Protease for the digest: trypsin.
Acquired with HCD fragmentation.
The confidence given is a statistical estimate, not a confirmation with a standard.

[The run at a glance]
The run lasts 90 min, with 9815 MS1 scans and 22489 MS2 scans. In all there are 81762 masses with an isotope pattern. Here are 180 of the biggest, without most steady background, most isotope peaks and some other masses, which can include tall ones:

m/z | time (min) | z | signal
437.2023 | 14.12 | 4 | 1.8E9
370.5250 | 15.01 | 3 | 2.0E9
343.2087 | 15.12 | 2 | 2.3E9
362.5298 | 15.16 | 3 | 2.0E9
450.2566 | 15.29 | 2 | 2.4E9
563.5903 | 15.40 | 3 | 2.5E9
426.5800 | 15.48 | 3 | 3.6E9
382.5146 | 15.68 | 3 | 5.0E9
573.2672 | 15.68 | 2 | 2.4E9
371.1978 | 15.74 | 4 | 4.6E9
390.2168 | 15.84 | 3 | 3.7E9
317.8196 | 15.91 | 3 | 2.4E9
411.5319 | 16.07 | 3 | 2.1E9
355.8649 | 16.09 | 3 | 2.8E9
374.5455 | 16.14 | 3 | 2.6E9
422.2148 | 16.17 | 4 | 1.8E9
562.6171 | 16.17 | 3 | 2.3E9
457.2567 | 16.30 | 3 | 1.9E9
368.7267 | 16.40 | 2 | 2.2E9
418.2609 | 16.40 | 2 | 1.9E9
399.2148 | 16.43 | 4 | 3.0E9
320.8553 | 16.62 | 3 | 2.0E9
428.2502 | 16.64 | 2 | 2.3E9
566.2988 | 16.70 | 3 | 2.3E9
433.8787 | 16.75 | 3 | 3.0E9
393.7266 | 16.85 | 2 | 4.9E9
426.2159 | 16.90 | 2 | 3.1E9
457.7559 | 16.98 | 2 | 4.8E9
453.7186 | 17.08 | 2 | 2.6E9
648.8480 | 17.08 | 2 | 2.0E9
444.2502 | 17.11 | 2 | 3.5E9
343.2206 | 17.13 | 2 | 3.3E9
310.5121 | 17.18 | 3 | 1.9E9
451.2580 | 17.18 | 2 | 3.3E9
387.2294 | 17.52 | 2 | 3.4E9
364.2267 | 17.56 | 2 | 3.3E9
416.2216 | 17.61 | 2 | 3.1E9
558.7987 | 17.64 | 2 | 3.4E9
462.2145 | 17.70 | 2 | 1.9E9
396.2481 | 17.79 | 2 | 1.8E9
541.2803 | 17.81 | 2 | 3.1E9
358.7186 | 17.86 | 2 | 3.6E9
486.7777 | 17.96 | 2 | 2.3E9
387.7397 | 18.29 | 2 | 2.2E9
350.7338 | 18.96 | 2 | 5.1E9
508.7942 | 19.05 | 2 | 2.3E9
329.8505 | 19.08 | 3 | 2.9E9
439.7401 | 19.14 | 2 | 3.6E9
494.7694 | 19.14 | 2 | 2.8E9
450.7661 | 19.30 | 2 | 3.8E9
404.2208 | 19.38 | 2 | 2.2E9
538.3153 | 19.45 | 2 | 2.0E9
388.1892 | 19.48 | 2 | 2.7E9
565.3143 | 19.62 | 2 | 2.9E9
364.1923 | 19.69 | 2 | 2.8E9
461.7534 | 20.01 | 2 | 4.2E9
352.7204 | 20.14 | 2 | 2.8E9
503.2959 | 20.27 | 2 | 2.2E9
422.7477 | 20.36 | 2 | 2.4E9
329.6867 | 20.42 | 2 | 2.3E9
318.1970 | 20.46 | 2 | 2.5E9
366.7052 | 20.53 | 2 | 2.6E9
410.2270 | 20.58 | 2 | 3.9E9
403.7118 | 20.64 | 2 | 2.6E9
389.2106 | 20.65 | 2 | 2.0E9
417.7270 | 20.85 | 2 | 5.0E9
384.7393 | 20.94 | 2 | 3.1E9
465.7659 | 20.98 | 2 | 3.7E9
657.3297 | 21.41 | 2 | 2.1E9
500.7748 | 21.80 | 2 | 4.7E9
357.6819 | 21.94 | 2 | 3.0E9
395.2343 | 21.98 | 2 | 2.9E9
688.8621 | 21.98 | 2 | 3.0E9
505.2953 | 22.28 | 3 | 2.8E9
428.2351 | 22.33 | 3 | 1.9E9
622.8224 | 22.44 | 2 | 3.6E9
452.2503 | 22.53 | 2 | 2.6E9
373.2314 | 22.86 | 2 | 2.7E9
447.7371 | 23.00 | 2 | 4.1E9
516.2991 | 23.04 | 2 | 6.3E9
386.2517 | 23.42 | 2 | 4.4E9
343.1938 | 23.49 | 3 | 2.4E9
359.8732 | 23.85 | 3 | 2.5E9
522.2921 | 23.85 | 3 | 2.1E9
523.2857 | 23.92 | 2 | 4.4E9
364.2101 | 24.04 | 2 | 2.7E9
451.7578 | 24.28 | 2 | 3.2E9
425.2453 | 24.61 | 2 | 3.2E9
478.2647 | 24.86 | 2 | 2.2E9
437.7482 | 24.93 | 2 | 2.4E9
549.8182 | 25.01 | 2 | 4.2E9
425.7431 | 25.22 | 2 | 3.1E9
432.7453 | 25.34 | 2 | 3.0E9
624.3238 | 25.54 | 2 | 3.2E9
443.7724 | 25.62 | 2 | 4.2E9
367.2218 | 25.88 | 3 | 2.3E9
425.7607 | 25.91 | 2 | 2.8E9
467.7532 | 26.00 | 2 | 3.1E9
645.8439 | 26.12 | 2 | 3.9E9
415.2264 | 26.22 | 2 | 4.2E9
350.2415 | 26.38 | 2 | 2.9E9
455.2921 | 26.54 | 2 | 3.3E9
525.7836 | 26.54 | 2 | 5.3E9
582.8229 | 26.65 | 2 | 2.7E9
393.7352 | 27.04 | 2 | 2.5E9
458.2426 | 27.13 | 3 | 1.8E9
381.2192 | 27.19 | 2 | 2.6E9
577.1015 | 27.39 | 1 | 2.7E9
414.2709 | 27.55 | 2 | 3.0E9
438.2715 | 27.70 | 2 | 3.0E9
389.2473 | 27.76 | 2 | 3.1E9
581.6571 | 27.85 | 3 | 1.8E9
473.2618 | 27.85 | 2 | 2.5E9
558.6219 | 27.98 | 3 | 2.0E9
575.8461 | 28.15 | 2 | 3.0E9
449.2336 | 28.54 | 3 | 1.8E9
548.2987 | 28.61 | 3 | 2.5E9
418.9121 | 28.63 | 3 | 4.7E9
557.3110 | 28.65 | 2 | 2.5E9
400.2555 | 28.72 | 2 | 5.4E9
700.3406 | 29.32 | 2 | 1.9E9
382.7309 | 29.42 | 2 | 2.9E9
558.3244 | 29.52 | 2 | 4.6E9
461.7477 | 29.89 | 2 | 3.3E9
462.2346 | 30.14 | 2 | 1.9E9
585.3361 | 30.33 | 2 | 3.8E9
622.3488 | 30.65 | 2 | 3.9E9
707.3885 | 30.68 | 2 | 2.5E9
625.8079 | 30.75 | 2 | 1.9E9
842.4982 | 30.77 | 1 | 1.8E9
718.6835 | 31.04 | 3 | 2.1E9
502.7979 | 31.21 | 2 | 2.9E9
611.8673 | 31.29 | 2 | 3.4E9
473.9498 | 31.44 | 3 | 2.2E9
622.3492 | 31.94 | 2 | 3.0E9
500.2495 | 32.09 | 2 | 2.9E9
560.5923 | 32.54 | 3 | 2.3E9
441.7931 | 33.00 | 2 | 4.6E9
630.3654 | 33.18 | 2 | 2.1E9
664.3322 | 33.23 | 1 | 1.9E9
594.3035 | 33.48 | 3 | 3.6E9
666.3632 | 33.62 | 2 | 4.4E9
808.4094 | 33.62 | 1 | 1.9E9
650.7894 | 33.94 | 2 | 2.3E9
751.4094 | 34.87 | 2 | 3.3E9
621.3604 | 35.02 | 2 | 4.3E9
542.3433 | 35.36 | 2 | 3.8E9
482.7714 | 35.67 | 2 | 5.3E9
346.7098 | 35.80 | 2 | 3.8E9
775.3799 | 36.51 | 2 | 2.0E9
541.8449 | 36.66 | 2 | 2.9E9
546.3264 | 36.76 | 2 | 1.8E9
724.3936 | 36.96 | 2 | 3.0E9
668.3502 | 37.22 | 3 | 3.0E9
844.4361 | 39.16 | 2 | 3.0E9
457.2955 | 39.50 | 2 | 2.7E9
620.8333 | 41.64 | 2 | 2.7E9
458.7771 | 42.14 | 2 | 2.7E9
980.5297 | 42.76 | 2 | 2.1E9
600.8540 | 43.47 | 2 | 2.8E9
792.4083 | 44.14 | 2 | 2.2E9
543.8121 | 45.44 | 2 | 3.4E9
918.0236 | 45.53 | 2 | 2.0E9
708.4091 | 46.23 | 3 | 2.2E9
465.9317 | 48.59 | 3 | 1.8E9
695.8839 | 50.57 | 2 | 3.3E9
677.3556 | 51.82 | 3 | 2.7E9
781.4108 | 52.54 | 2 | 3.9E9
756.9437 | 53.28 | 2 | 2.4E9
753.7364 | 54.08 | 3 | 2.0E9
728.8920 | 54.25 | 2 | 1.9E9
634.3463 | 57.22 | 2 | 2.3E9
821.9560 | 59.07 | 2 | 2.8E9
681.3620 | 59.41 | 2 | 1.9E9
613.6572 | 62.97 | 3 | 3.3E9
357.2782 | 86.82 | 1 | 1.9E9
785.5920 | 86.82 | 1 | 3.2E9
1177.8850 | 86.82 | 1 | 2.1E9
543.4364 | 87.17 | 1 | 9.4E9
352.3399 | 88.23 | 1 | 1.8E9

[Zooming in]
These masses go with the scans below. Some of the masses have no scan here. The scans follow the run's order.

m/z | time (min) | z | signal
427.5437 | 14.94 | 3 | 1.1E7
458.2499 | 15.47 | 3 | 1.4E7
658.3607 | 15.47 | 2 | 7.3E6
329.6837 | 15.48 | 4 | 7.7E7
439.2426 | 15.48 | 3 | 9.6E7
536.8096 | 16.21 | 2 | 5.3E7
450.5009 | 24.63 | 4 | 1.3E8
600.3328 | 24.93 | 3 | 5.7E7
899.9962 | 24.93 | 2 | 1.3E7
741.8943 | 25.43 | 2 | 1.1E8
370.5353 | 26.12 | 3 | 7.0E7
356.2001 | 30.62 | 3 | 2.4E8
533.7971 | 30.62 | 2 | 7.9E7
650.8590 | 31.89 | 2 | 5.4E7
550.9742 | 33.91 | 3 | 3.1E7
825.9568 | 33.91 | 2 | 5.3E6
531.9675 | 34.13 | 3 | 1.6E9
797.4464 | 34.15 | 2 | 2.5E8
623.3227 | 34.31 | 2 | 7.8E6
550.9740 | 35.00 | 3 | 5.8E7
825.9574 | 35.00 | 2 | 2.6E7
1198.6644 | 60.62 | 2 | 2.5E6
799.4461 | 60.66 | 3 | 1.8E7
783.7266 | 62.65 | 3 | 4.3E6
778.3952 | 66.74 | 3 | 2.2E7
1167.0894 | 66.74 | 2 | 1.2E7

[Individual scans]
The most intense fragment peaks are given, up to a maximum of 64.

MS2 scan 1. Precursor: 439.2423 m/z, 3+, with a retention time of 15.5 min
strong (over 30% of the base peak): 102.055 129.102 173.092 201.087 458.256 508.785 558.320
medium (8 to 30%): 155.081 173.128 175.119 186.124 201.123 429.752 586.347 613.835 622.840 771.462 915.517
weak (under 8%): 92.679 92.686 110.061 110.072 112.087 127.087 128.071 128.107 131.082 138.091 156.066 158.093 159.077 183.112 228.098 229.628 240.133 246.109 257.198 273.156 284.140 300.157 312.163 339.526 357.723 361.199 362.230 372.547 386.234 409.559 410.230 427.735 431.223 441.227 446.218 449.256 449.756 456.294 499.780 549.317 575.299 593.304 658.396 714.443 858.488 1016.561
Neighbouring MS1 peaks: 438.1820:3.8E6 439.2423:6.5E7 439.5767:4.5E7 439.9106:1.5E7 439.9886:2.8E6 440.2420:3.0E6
Assignment: AEVTGSGKKPWR (confidence 99%)
Matched peaks: 102.055 [immonium E]; 112.087 [immonium R-NH3]; 131.082 [internal-TG-CO]; 158.093 [y1-NH3]; 159.077 [internal-TG]; 173.092 [a2]; 173.128 [internal-VT-CO]; 175.119 [y1]; 183.112 [internal-VT-H2O]; 186.124 [internal-GK]; 201.087 [b2]; 201.123 [internal-VT]; 228.098 [internal-TGS-H2O]; 229.628 [y3++]; 246.109 [internal-TGS]; 257.198 [internal-KK]; 273.156 [internal-SGK]; 284.140 [internal-PW]; 300.157 [b3]; 339.526 [y9+++]; 357.723 [y5++]; 361.199 [y2]; 372.547 [y10+++]; 386.234 [y6++]; 429.752 [y7++]; 441.227 [y3-NH3]; 449.256 [y8-H2O++]; 458.256 [y3]; 499.780 [y9-H2O++]; 508.785 [y9++]; 549.317 [y10-H2O++]; 558.320 [y10++]; 586.347 [y4]; 613.835 [y11-H2O++]; 622.840 [y11++]; 714.443 [y5]; 771.462 [y6]; 858.488 [y7]; 915.517 [y8]; 1016.561 [y9]

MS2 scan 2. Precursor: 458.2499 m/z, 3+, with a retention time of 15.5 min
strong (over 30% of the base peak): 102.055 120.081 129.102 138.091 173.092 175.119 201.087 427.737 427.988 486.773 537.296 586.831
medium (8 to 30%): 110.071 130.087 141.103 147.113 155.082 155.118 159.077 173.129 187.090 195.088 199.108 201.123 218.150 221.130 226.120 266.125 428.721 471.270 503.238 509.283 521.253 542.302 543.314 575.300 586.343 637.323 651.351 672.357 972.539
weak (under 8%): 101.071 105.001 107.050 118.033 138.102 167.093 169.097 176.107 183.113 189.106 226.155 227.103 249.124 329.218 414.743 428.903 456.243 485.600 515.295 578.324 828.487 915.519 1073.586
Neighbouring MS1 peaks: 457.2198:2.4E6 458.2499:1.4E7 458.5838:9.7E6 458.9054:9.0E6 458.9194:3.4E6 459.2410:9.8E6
Relative to scan 1, the neutral mass is about 57.02 Da heavier. Shared peaks include that scan's b2, y1 and y4. Moved by the same mass, divided by the ion's charge: that scan's y6 to 828.487, y6++ to 414.743, y7 to 915.519, y8 to 972.539, y9 to 1073.586.
Assignment: AEVTGSGK(cam)KPWR (confidence 70%) or another sequence or form (confidence 30%)
Matched peaks: 102.055 [immonium E]; 173.092 [a2]; 175.119 [y1]; 201.087 [b2]; 414.743 [y6++]; 486.773 [y8++]; 537.296 [y9++]; 586.343 [y4]; 586.831 [y10++]; 651.351 [y11++]; 828.487 [y6]; 915.519 [y7]; 972.539 [y8]; 1073.586 [y9]

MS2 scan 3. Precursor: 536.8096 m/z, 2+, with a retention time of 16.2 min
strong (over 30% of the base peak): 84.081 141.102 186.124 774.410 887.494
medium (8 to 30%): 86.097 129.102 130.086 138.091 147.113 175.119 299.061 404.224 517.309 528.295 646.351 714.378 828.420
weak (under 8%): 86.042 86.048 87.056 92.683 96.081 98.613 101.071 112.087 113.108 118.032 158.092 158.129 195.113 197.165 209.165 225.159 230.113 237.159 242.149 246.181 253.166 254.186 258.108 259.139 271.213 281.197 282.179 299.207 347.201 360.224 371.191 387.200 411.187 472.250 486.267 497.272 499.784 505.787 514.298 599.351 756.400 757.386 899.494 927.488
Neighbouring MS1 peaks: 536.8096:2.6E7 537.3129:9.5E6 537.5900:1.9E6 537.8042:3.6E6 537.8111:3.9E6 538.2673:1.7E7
Assignment: K(cam)LQELGATR (confidence 55%) or (cam)-KLQELGATR (confidence 30%)
Too few site-determining ions to place the modification firmly.
Matched peaks (top candidate): 86.097 [immonium L/I]; 101.071 [immonium Q]; 112.087 [immonium R-NH3]; 158.092 [y1-NH3]; 158.129 [a1]; 175.119 [y1]; 230.113 [internal-GAT]; 242.149 [internal-LGA]; 259.139 [y2-NH3]; 271.213 [a2]; 281.197 [b2-H2O]; 282.179 [b2-NH3]; 299.207 [b2]; 347.201 [y3]; 371.191 [internal-LQE]; 387.200 [y4-NH3]; 404.224 [y4]; 517.309 [y5]; 528.295 [precursor-NH3++]; 646.351 [y6]; 756.400 [y7-H2O]; 757.386 [y7-NH3]; 774.410 [y7]; 887.494 [y8]

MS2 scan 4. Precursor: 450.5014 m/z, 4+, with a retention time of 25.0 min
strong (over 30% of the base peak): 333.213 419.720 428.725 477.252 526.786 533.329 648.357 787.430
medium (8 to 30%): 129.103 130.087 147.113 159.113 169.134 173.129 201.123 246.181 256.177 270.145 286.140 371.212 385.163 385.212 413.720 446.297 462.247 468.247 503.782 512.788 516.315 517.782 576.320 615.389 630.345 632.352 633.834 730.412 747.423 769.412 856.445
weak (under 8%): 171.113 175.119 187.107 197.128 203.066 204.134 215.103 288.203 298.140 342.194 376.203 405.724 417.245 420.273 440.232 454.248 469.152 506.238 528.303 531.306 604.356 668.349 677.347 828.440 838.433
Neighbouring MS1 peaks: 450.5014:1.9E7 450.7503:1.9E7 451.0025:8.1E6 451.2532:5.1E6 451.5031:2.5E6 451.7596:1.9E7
Assignment: RVFQTHSPVVDSISVK (confidence 99%)
Matched peaks: 129.103 [y1-H2O]; 130.087 [y1-NH3]; 147.113 [y1]; 159.113 [internal-SV-CO]; 169.134 [internal-PV-CO]; 173.129 [internal-SI-CO]; 187.107 [internal-SV]; 197.128 [internal-PV]; 201.123 [internal-SI]; 203.066 [internal-DS]; 215.103 [internal-VD]; 246.181 [y2]; 256.177 [b2]; 333.213 [y3]; 376.203 [b6-H2O++]; 385.212 [b6++]; 419.720 [b7-H2O++]; 428.725 [b7++]; 446.297 [y4]; 468.247 [b8-H2O++]; 477.252 [b8++]; 517.782 [b9-H2O++]; 526.786 [b9++]; 531.306 [b4]; 533.329 [y5]; 576.320 [b10++]; 604.356 [a5]; 630.345 [y6-H2O]; 632.352 [b5]; 633.834 [b11++]; 648.357 [y6]; 668.349 [b12-H2O++]; 677.347 [b12++]; 747.423 [y7]; 769.412 [b6]; 838.433 [b7-H2O]; 856.445 [b7]

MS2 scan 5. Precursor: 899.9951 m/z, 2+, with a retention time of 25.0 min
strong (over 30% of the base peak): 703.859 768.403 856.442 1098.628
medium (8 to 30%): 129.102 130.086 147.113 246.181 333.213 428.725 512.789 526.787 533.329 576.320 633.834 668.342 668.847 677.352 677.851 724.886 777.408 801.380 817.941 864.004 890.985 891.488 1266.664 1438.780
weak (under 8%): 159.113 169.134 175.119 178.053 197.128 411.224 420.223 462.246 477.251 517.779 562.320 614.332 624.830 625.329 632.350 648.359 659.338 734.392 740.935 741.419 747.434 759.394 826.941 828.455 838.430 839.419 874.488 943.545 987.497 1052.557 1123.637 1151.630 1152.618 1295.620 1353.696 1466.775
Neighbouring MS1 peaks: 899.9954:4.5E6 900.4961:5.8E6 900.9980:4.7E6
Same neutral mass as scan 4, in a different charge state and at about the same time. Shared peaks include that scan's b10++, b11++, b12++, y1, y2, y3, y5 and y6.
Assignment: RVFQTHSPVVDSISVK (confidence 99%)
Matched peaks: 129.102 [y1-H2O]; 130.086 [y1-NH3]; 147.113 [y1]; 169.134 [internal-PV-CO]; 197.128 [internal-PV]; 246.181 [y2]; 333.213 [y3]; 411.224 [internal-PVVD]; 477.251 [b8++]; 517.779 [b9-H2O++]; 526.787 [b9++]; 533.329 [y5]; 576.320 [b10++]; 624.830 [b11-H2O++]; 625.329 [b11-H2O++ 13C]; 632.350 [b5]; 633.834 [b11++]; 648.359 [y6]; 668.342 [b12-H2O++]; 668.847 [b12-H2O++ 13C]; 677.352 [b12++]; 677.851 [b12++ 13C]; 724.886 [b13-H2O++]; 768.403 [b14-H2O++]; 777.408 [b14++]; 817.941 [b15-H2O++]; 826.941 [b15++]; 838.430 [b7-H2O]; 839.419 [b7-NH3]; 856.442 [b7]; 890.985 [precursor-H2O++]; 891.488 [precursor-NH3++]; 943.545 [y9]; 1052.557 [b9]; 1123.637 [a10]; 1151.630 [b10]; 1266.664 [b11]; 1353.696 [b12]; 1438.780 [a13]; 1466.775 [b13]

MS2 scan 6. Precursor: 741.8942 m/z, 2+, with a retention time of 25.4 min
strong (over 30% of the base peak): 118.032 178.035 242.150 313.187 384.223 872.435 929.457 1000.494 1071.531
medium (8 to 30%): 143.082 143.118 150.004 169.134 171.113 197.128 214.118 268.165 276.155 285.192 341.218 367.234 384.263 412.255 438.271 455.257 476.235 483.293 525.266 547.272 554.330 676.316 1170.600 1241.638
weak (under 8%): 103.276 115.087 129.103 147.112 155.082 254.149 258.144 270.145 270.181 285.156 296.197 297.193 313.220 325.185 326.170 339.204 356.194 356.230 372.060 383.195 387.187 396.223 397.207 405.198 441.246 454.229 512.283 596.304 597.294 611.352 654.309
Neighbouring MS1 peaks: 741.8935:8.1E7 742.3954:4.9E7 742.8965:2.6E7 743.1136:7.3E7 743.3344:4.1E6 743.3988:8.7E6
Assignment: AAVAVAAGPVEAAEEK (confidence 99%)
Matched peaks: 115.087 [a2]; 129.103 [y1-H2O]; 143.082 [b2]; 143.118 [internal-AV-CO]; 147.112 [y1]; 155.082 [internal-GP]; 169.134 [internal-PV-CO]; 171.113 [internal-AV]; 197.128 [internal-PV]; 242.150 [b3]; 254.149 [internal-GPV]; 258.144 [y2-H2O]; 270.181 [internal-VAV]; 276.155 [y2]; 285.192 [a4]; 313.187 [b4]; 325.185 [internal-AGPV]; 326.170 [internal-PVE]; 341.218 [internal-AVAV]; 383.195 [internal-GPVE]; 384.263 [a5]; 387.187 [y3-H2O]; 397.207 [internal-PVEA]; 405.198 [y3]; 412.255 [b5]; 476.235 [y4]; 483.293 [b6]; 547.272 [y5]; 554.330 [b7]; 611.352 [b8]; 676.316 [y6]; 872.435 [y8]; 929.457 [y9]; 1000.494 [y10]; 1071.531 [y11]; 1170.600 [y12]; 1241.638 [y13]

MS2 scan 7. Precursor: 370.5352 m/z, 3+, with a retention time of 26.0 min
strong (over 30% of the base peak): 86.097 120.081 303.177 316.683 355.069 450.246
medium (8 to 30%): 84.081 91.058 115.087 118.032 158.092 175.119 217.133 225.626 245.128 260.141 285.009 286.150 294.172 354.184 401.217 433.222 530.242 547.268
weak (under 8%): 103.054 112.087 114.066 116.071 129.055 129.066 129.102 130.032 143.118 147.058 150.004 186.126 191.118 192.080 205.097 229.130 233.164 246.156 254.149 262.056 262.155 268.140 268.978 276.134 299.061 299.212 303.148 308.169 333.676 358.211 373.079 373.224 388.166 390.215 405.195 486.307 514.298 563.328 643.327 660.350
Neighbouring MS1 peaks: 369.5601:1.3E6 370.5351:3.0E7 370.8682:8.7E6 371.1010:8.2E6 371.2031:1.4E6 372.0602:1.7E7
Assignment: (carb)-MKPFIFGAR (confidence 75%) or MK(carb)PFIFGAR (confidence 10%) or another sequence or form (confidence 15%)
Too few site-determining ions to place the modification firmly.
Matched peaks (top candidate): 84.081 [immonium K-NH3]; 86.097 [immonium L/I]; 112.087 [immonium R-NH3]; 120.081 [immonium F]; 129.066 [internal-GA]; 147.058 [a1]; 158.092 [y1-NH3]; 175.119 [y1]; 205.097 [internal-FG]; 217.133 [internal-PF-CO]; 225.626 [y4++]; 229.130 [y2-NH3]; 245.128 [internal-PF]; 246.156 [y2]; 276.134 [internal-FGA]; 286.150 [y3-NH3]; 303.148 [b2]; 303.177 [y3]; 358.211 [internal-PFI]; 373.224 [internal-KPF]; 433.222 [y4-NH3]; 450.246 [y4]; 486.307 [internal-KPFI]; 530.242 [b4-NH3]; 547.268 [b4]; 563.328 [y5]; 643.327 [b5-NH3]; 660.350 [b5]

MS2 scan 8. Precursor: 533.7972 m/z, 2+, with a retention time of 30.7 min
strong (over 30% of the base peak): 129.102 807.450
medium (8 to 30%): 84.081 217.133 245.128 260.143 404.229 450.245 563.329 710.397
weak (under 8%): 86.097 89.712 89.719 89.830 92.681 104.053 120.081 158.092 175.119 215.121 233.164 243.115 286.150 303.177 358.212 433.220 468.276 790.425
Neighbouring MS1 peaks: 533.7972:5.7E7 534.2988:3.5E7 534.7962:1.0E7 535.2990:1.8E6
Assignment: MKPFIFGAR (confidence 99%)
Matched peaks: 84.081 [immonium K-NH3]; 86.097 [immonium L/I]; 104.053 [immonium M]; 120.081 [immonium F]; 158.092 [y1-NH3]; 175.119 [y1]; 217.133 [internal-PF-CO]; 243.115 [b2-NH3]; 245.128 [internal-PF]; 260.143 [b2]; 286.150 [y3-NH3]; 303.177 [y3]; 358.212 [internal-PFI]; 404.229 [y7++]; 433.220 [y4-NH3]; 450.245 [y4]; 468.276 [y8++]; 563.329 [y5]; 710.397 [y6]; 790.425 [y7-NH3]; 807.450 [y7]

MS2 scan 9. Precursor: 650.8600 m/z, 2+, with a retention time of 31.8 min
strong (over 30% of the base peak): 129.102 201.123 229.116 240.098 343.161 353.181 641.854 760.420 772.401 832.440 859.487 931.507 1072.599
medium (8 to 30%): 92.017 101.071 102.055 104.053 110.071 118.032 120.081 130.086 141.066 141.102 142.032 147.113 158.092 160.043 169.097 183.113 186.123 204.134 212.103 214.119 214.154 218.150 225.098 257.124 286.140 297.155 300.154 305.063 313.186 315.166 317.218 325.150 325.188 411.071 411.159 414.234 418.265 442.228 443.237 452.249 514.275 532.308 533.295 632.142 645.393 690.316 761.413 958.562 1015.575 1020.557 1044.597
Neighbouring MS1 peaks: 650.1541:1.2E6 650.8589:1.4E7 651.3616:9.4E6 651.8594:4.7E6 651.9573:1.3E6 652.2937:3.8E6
Assignment: unassigned

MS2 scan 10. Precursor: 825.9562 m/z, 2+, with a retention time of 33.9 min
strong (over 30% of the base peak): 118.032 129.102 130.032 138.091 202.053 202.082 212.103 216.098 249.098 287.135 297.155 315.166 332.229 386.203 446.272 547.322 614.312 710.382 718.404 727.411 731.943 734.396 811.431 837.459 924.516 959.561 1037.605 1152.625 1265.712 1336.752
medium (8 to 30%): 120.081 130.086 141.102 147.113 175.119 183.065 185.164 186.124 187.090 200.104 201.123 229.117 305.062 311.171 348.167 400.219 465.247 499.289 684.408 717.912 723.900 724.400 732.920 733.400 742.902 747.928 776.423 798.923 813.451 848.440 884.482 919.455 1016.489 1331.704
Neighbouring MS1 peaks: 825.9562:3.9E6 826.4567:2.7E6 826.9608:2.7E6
Assignment: VSQALDILTYTNK(cam)K (confidence 90%)
Matched peaks: 129.102 [y1-H2O]; 130.086 [y1-NH3]; 147.113 [y1]; 200.104 [internal-QA]; 201.123 [internal-LD-CO]; 216.098 [internal-SQ]; 229.117 [internal-LD]; 287.135 [internal-SQA]; 297.155 [b3-H2O]; 315.166 [b3]; 332.229 [y2]; 386.203 [b4]; 400.219 [internal-SQAL]; 446.272 [y3]; 499.289 [b5]; 547.322 [y4]; 614.312 [b6]; 710.382 [y5]; 723.900 [y12-H2O++]; 724.400 [y12-NH3++]; 776.423 [y13++]; 811.431 [y6]; 924.516 [y7]; 1037.605 [y8]; 1152.625 [y9]; 1265.712 [y10]; 1336.752 [y11]

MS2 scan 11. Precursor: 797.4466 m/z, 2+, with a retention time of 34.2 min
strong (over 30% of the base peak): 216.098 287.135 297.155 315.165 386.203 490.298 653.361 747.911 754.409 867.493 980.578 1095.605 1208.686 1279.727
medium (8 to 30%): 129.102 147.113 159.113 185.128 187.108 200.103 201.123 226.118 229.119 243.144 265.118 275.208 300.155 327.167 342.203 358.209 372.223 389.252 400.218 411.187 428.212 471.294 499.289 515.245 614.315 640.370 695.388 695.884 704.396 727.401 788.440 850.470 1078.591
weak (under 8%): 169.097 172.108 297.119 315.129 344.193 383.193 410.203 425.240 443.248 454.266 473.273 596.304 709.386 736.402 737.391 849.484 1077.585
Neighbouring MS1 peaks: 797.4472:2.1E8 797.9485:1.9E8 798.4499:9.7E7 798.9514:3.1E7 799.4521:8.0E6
Relative to scan 10, this peptide measures about 57.02 Da lighter. Recurring here: scan 10's b3, b4, b5, b6 and y1. Moved by the same mass: that scan's y2 to 275.208, y3 to 389.252, y4 to 490.298, y5 to 653.361, y6 to 754.409.
Assignment: VSQALDILTYTNKK (confidence 99%)
Matched peaks: 129.102 [y1-H2O]; 147.113 [y1]; 159.113 [a2]; 169.097 [b2-H2O]; 172.108 [internal-QA-CO]; 185.128 [internal-AL]; 187.108 [b2]; 200.103 [internal-QA]; 201.123 [internal-LD-CO]; 216.098 [internal-SQ]; 229.119 [internal-LD]; 243.144 [internal-NK]; 265.118 [internal-TY]; 275.208 [y2]; 287.135 [internal-SQA]; 297.155 [b3-H2O]; 300.155 [internal-ALD]; 315.165 [b3]; 342.203 [internal-LDI]; 344.193 [internal-TNK]; 358.209 [a4]; 372.223 [y3-NH3]; 386.203 [b4]; 389.252 [y3]; 400.218 [internal-SQAL]; 428.212 [internal-QALD]; 443.248 [internal-DILT]; 471.294 [a5]; 473.273 [y4-NH3]; 490.298 [y4]; 499.289 [b5]; 596.304 [b6-H2O]; 614.315 [b6]; 640.370 [y11++]; 653.361 [y5]; 695.388 [y12-H2O++]; 695.884 [y12-NH3++]; 704.396 [y12++]; 709.386 [b7-H2O]; 727.401 [b7]; 736.402 [y6-H2O]; 747.911 [y13++]; 754.409 [y6]; 788.440 [precursor-H2O++]; 849.484 [y7-H2O]; 850.470 [y7-NH3]; 867.493 [y7]; 980.578 [y8]; 1077.585 [y9-H2O]; 1095.605 [y9]; 1208.686 [y10]; 1279.727 [y11]

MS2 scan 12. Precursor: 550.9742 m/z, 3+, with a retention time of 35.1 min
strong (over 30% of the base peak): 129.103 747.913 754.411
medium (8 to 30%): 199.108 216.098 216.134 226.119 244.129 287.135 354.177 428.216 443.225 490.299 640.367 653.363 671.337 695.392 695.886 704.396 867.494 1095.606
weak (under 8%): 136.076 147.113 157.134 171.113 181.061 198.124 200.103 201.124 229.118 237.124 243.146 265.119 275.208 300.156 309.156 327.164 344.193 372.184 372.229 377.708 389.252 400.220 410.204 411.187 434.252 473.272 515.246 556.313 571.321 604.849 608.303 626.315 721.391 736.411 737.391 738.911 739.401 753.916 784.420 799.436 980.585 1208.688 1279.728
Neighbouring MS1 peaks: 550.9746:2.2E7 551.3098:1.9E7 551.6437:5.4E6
Compared with scan 11, the neutral mass is about 57.02 Da heavier. The peaks in common include scan 11's y7, y8, y9, y10, y11, y11++, y12++ and y13++. Shifted by that mass: that scan's b2 to 244.129, b3 to 372.184, b4 to 443.225, b5 to 556.313, b6 to 671.337.
Assignment: (cam)-VSQALDILTYTNKK (confidence 90%)
Matched peaks: 129.103 [a1]; 136.076 [immonium Y]; 147.113 [y1]; 200.103 [internal-QA]; 201.124 [internal-LD-CO]; 216.098 [internal-SQ]; 216.134 [a2]; 226.119 [b2-H2O]; 229.118 [internal-LD]; 237.124 [internal-TY-CO]; 243.146 [internal-NK]; 244.129 [b2]; 265.119 [internal-TY]; 275.208 [y2]; 287.135 [internal-SQA]; 300.156 [internal-ALD]; 344.193 [a3]; 354.177 [b3-H2O]; 372.184 [b3]; 372.229 [y3-NH3]; 377.708 [y6++]; 389.252 [y3]; 400.220 [internal-SQAL]; 428.216 [internal-QALD]; 434.252 [y7++]; 443.225 [b4]; 473.272 [y4-NH3]; 490.299 [y4]; 556.313 [b5]; 604.849 [y10++]; 640.367 [y11++]; 653.363 [y5]; 671.337 [b6]; 695.392 [y12-H2O++]; 695.886 [y12-NH3++]; 704.396 [y12++]; 737.391 [y6-NH3]; 738.911 [y13-H2O++]; 739.401 [y13-NH3++]; 747.913 [y13++]; 754.411 [y6]; 784.420 [b7]; 867.494 [y7]; 980.585 [y8]; 1095.606 [y9]; 1208.688 [y10]; 1279.728 [y11]

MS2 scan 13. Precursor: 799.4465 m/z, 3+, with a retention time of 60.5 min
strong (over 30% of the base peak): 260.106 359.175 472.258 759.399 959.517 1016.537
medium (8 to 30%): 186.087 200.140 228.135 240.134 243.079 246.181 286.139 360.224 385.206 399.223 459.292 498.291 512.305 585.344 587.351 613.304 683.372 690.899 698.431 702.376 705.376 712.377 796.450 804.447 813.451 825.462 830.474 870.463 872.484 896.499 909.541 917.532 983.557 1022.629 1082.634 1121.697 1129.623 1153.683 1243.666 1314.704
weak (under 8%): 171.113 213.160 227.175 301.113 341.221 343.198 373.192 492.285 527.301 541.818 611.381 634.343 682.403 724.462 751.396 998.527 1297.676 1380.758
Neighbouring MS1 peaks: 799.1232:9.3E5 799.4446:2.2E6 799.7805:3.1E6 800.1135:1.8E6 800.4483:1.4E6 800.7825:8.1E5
Assignment: MQVILLDK(ac)VANLGSLGDQVNVK (confidence 99%)
Matched peaks: 171.113 [internal-VA]; 186.087 [internal-AN]; 200.140 [internal-QV-CO]; 213.160 [internal-VI]; 227.175 [internal-IL]; 228.135 [internal-QV]; 243.079 [b2-NH3]; 246.181 [y2]; 260.106 [b2]; 286.139 [internal-DK(ac)]; 301.113 [internal-GDQ]; 341.221 [internal-QVI]; 343.198 [y3-NH3]; 359.175 [b3]; 360.224 [y3]; 385.206 [internal-DK(ac)V]; 399.223 [internal-LDK(ac)]; 459.292 [y4]; 472.258 [b4]; 492.285 [b8++]; 498.291 [internal-LDK(ac)V]; 512.305 [internal-LLDK(ac)]; 541.818 [b9++]; 585.344 [b5]; 587.351 [y5]; 690.899 [b12++]; 698.431 [b6]; 702.376 [y6]; 759.399 [y7]; 813.451 [b7]; 872.484 [y8]; 959.517 [y9]; 983.557 [b8]; 998.527 [y10-H2O]; 1016.537 [y10]; 1082.634 [b9]; 1129.623 [y11]; 1243.666 [y12]; 1297.676 [y13-NH3]; 1314.704 [y13]
Probable co-eluting peptide: HIYAQVIAPNGSEVLVAASTVEK, 3+, precursor 799.43. Ions: 634.343 [y6]; 705.376 [y7]; 712.377 [b6]; 804.447 [y8]; 825.462 [b7]; 896.499 [b8]; 917.532 [y9]

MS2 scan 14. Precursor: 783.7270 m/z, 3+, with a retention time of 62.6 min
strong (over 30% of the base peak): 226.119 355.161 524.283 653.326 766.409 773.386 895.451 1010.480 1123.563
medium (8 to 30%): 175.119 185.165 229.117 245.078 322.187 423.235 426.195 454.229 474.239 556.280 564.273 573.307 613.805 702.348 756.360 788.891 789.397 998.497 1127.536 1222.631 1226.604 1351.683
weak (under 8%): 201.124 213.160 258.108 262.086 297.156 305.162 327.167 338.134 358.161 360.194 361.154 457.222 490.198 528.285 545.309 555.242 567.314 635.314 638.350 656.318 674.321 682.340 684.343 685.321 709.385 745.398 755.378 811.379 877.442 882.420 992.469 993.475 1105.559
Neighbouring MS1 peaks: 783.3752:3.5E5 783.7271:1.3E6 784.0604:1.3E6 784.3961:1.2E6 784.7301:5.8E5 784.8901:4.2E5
Assignment: VLM(ox)NVEAPQEVIDELETTFR (confidence 99%)
Matched peaks: 175.119 [y1]; 185.165 [a2]; 201.124 [internal-VE-CO]; 213.160 [b2]; 226.119 [internal-PQ]; 229.117 [internal-VE]; 245.078 [internal-DE]; 258.108 [internal-QE]; 262.086 [internal-M(ox)N]; 297.156 [internal-APQ]; 305.162 [y2-NH3]; 322.187 [y2]; 327.167 [y5++]; 355.161 [internal-PQE]; 358.161 [internal-IDE]; 360.194 [b3]; 361.154 [internal-M(ox)NV]; 423.235 [y3]; 426.195 [internal-EAPQ]; 454.229 [internal-PQEV]; 474.239 [b4]; 490.198 [internal-M(ox)NVE]; 524.283 [y4]; 545.309 [a5]; 556.280 [b5-NH3]; 567.314 [internal-PQEVI]; 573.307 [b5]; 635.314 [y5-H2O]; 638.350 [b6-CH4SO]; 653.326 [y5]; 682.340 [internal-PQEVID]; 684.343 [b6-H2O]; 685.321 [b6-NH3]; 702.348 [b6]; 709.385 [b7-CH4SO]; 755.378 [b7-H2O]; 756.360 [b7-NH3]; 766.409 [y6]; 773.386 [b7]; 788.891 [y13++]; 789.397 [y13++ 13C]; 877.442 [y7-H2O]; 895.451 [y7]; 992.469 [y8-H2O]; 993.475 [y8-H2O 13C]; 998.497 [b9]; 1010.480 [y8]; 1105.559 [y9-H2O]; 1123.563 [y9]; 1127.536 [b10]; 1222.631 [y10]; 1226.604 [b11]; 1351.683 [y11]

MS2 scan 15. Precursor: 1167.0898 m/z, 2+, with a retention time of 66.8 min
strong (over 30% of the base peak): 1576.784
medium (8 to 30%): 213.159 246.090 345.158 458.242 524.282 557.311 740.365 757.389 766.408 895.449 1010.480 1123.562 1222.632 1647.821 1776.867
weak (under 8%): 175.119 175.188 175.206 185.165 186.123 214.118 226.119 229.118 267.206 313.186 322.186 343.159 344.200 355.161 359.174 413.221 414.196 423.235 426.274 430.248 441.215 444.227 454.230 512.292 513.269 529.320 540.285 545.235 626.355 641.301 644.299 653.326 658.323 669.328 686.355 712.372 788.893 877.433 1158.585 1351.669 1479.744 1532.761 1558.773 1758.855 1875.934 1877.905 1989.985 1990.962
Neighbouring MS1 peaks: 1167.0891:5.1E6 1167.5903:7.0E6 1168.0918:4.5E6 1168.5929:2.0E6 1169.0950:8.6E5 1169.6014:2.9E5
Relative to scan 14, the neutral mass is about 15.99 Da lighter. Recurring here: that scan's y5, y6, y7, y8, y9, y10, y11 and y13++. Shifted by that mass: that scan's b3 to 344.200, b4 to 458.242, b5 to 557.311, b6 to 686.355, b7 to 757.389.
Assignment: VLMNVEAPQEVIDELETTFR (confidence 99%)
Matched peaks: 175.119 [y1]; 185.165 [a2]; 186.123 [internal-NV-CO]; 213.159 [b2]; 214.118 [internal-NV]; 226.119 [internal-PQ]; 229.118 [internal-VE]; 246.090 [internal-MN]; 322.186 [y2]; 343.159 [internal-NVE]; 344.200 [b3]; 345.158 [internal-MNV]; 355.161 [internal-PQE]; 359.174 [internal-LMN]; 414.196 [internal-NVEA]; 423.235 [y3]; 430.248 [a4]; 441.215 [b4-NH3]; 454.230 [internal-PQEV]; 458.242 [b4]; 524.282 [y4]; 540.285 [b5-NH3]; 557.311 [b5]; 653.326 [y5]; 669.328 [b6-NH3]; 686.355 [b6]; 740.365 [y12++]; 757.389 [b7]; 766.408 [y6]; 788.893 [y13++]; 877.433 [y7-H2O]; 895.449 [y7]; 1010.480 [y8]; 1123.562 [y9]; 1158.585 [precursor-NH3++]; 1222.632 [y10]; 1351.669 [y11]; 1479.744 [y12]; 1558.773 [y13-H2O]; 1576.784 [y13]; 1647.821 [y14]; 1758.855 [y15-H2O]; 1776.867 [y15]; 1875.934 [y16]; 1989.985 [y17]

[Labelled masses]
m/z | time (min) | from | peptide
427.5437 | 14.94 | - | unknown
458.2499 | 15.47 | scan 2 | AEVTGSGK(cam)KPWR (uncertain)
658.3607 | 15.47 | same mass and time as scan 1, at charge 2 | AEVTGSGKKPWR
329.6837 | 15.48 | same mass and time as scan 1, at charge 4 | AEVTGSGKKPWR
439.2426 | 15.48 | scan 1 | AEVTGSGKKPWR
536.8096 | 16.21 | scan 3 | K(cam)LQELGATR (site uncertain)
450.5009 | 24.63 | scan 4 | RVFQTHSPVVDSISVK
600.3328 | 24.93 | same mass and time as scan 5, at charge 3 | RVFQTHSPVVDSISVK
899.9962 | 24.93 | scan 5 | RVFQTHSPVVDSISVK
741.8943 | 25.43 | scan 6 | AAVAVAAGPVEAAEEK
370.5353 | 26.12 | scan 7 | (carb)-MKPFIFGAR (site uncertain)
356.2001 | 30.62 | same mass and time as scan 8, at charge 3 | MKPFIFGAR
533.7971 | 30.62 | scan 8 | MKPFIFGAR
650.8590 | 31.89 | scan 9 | unknown
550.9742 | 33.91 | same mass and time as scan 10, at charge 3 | VSQALDILTYTNK(cam)K
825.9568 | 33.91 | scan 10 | VSQALDILTYTNK(cam)K
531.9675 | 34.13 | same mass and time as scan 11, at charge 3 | VSQALDILTYTNKK
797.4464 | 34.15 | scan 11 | VSQALDILTYTNKK
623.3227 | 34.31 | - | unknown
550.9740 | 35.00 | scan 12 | (cam)-VSQALDILTYTNKK
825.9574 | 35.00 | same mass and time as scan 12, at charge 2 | (cam)-VSQALDILTYTNKK
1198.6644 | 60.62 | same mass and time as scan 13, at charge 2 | MQVILLDK(ac)VANLGSLGDQVNVK
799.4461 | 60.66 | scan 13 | MQVILLDK(ac)VANLGSLGDQVNVK
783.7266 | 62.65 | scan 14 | VLM(ox)NVEAPQEVIDELETTFR
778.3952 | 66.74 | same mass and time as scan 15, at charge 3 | VLMNVEAPQEVIDELETTFR
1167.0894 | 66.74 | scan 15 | VLMNVEAPQEVIDELETTFR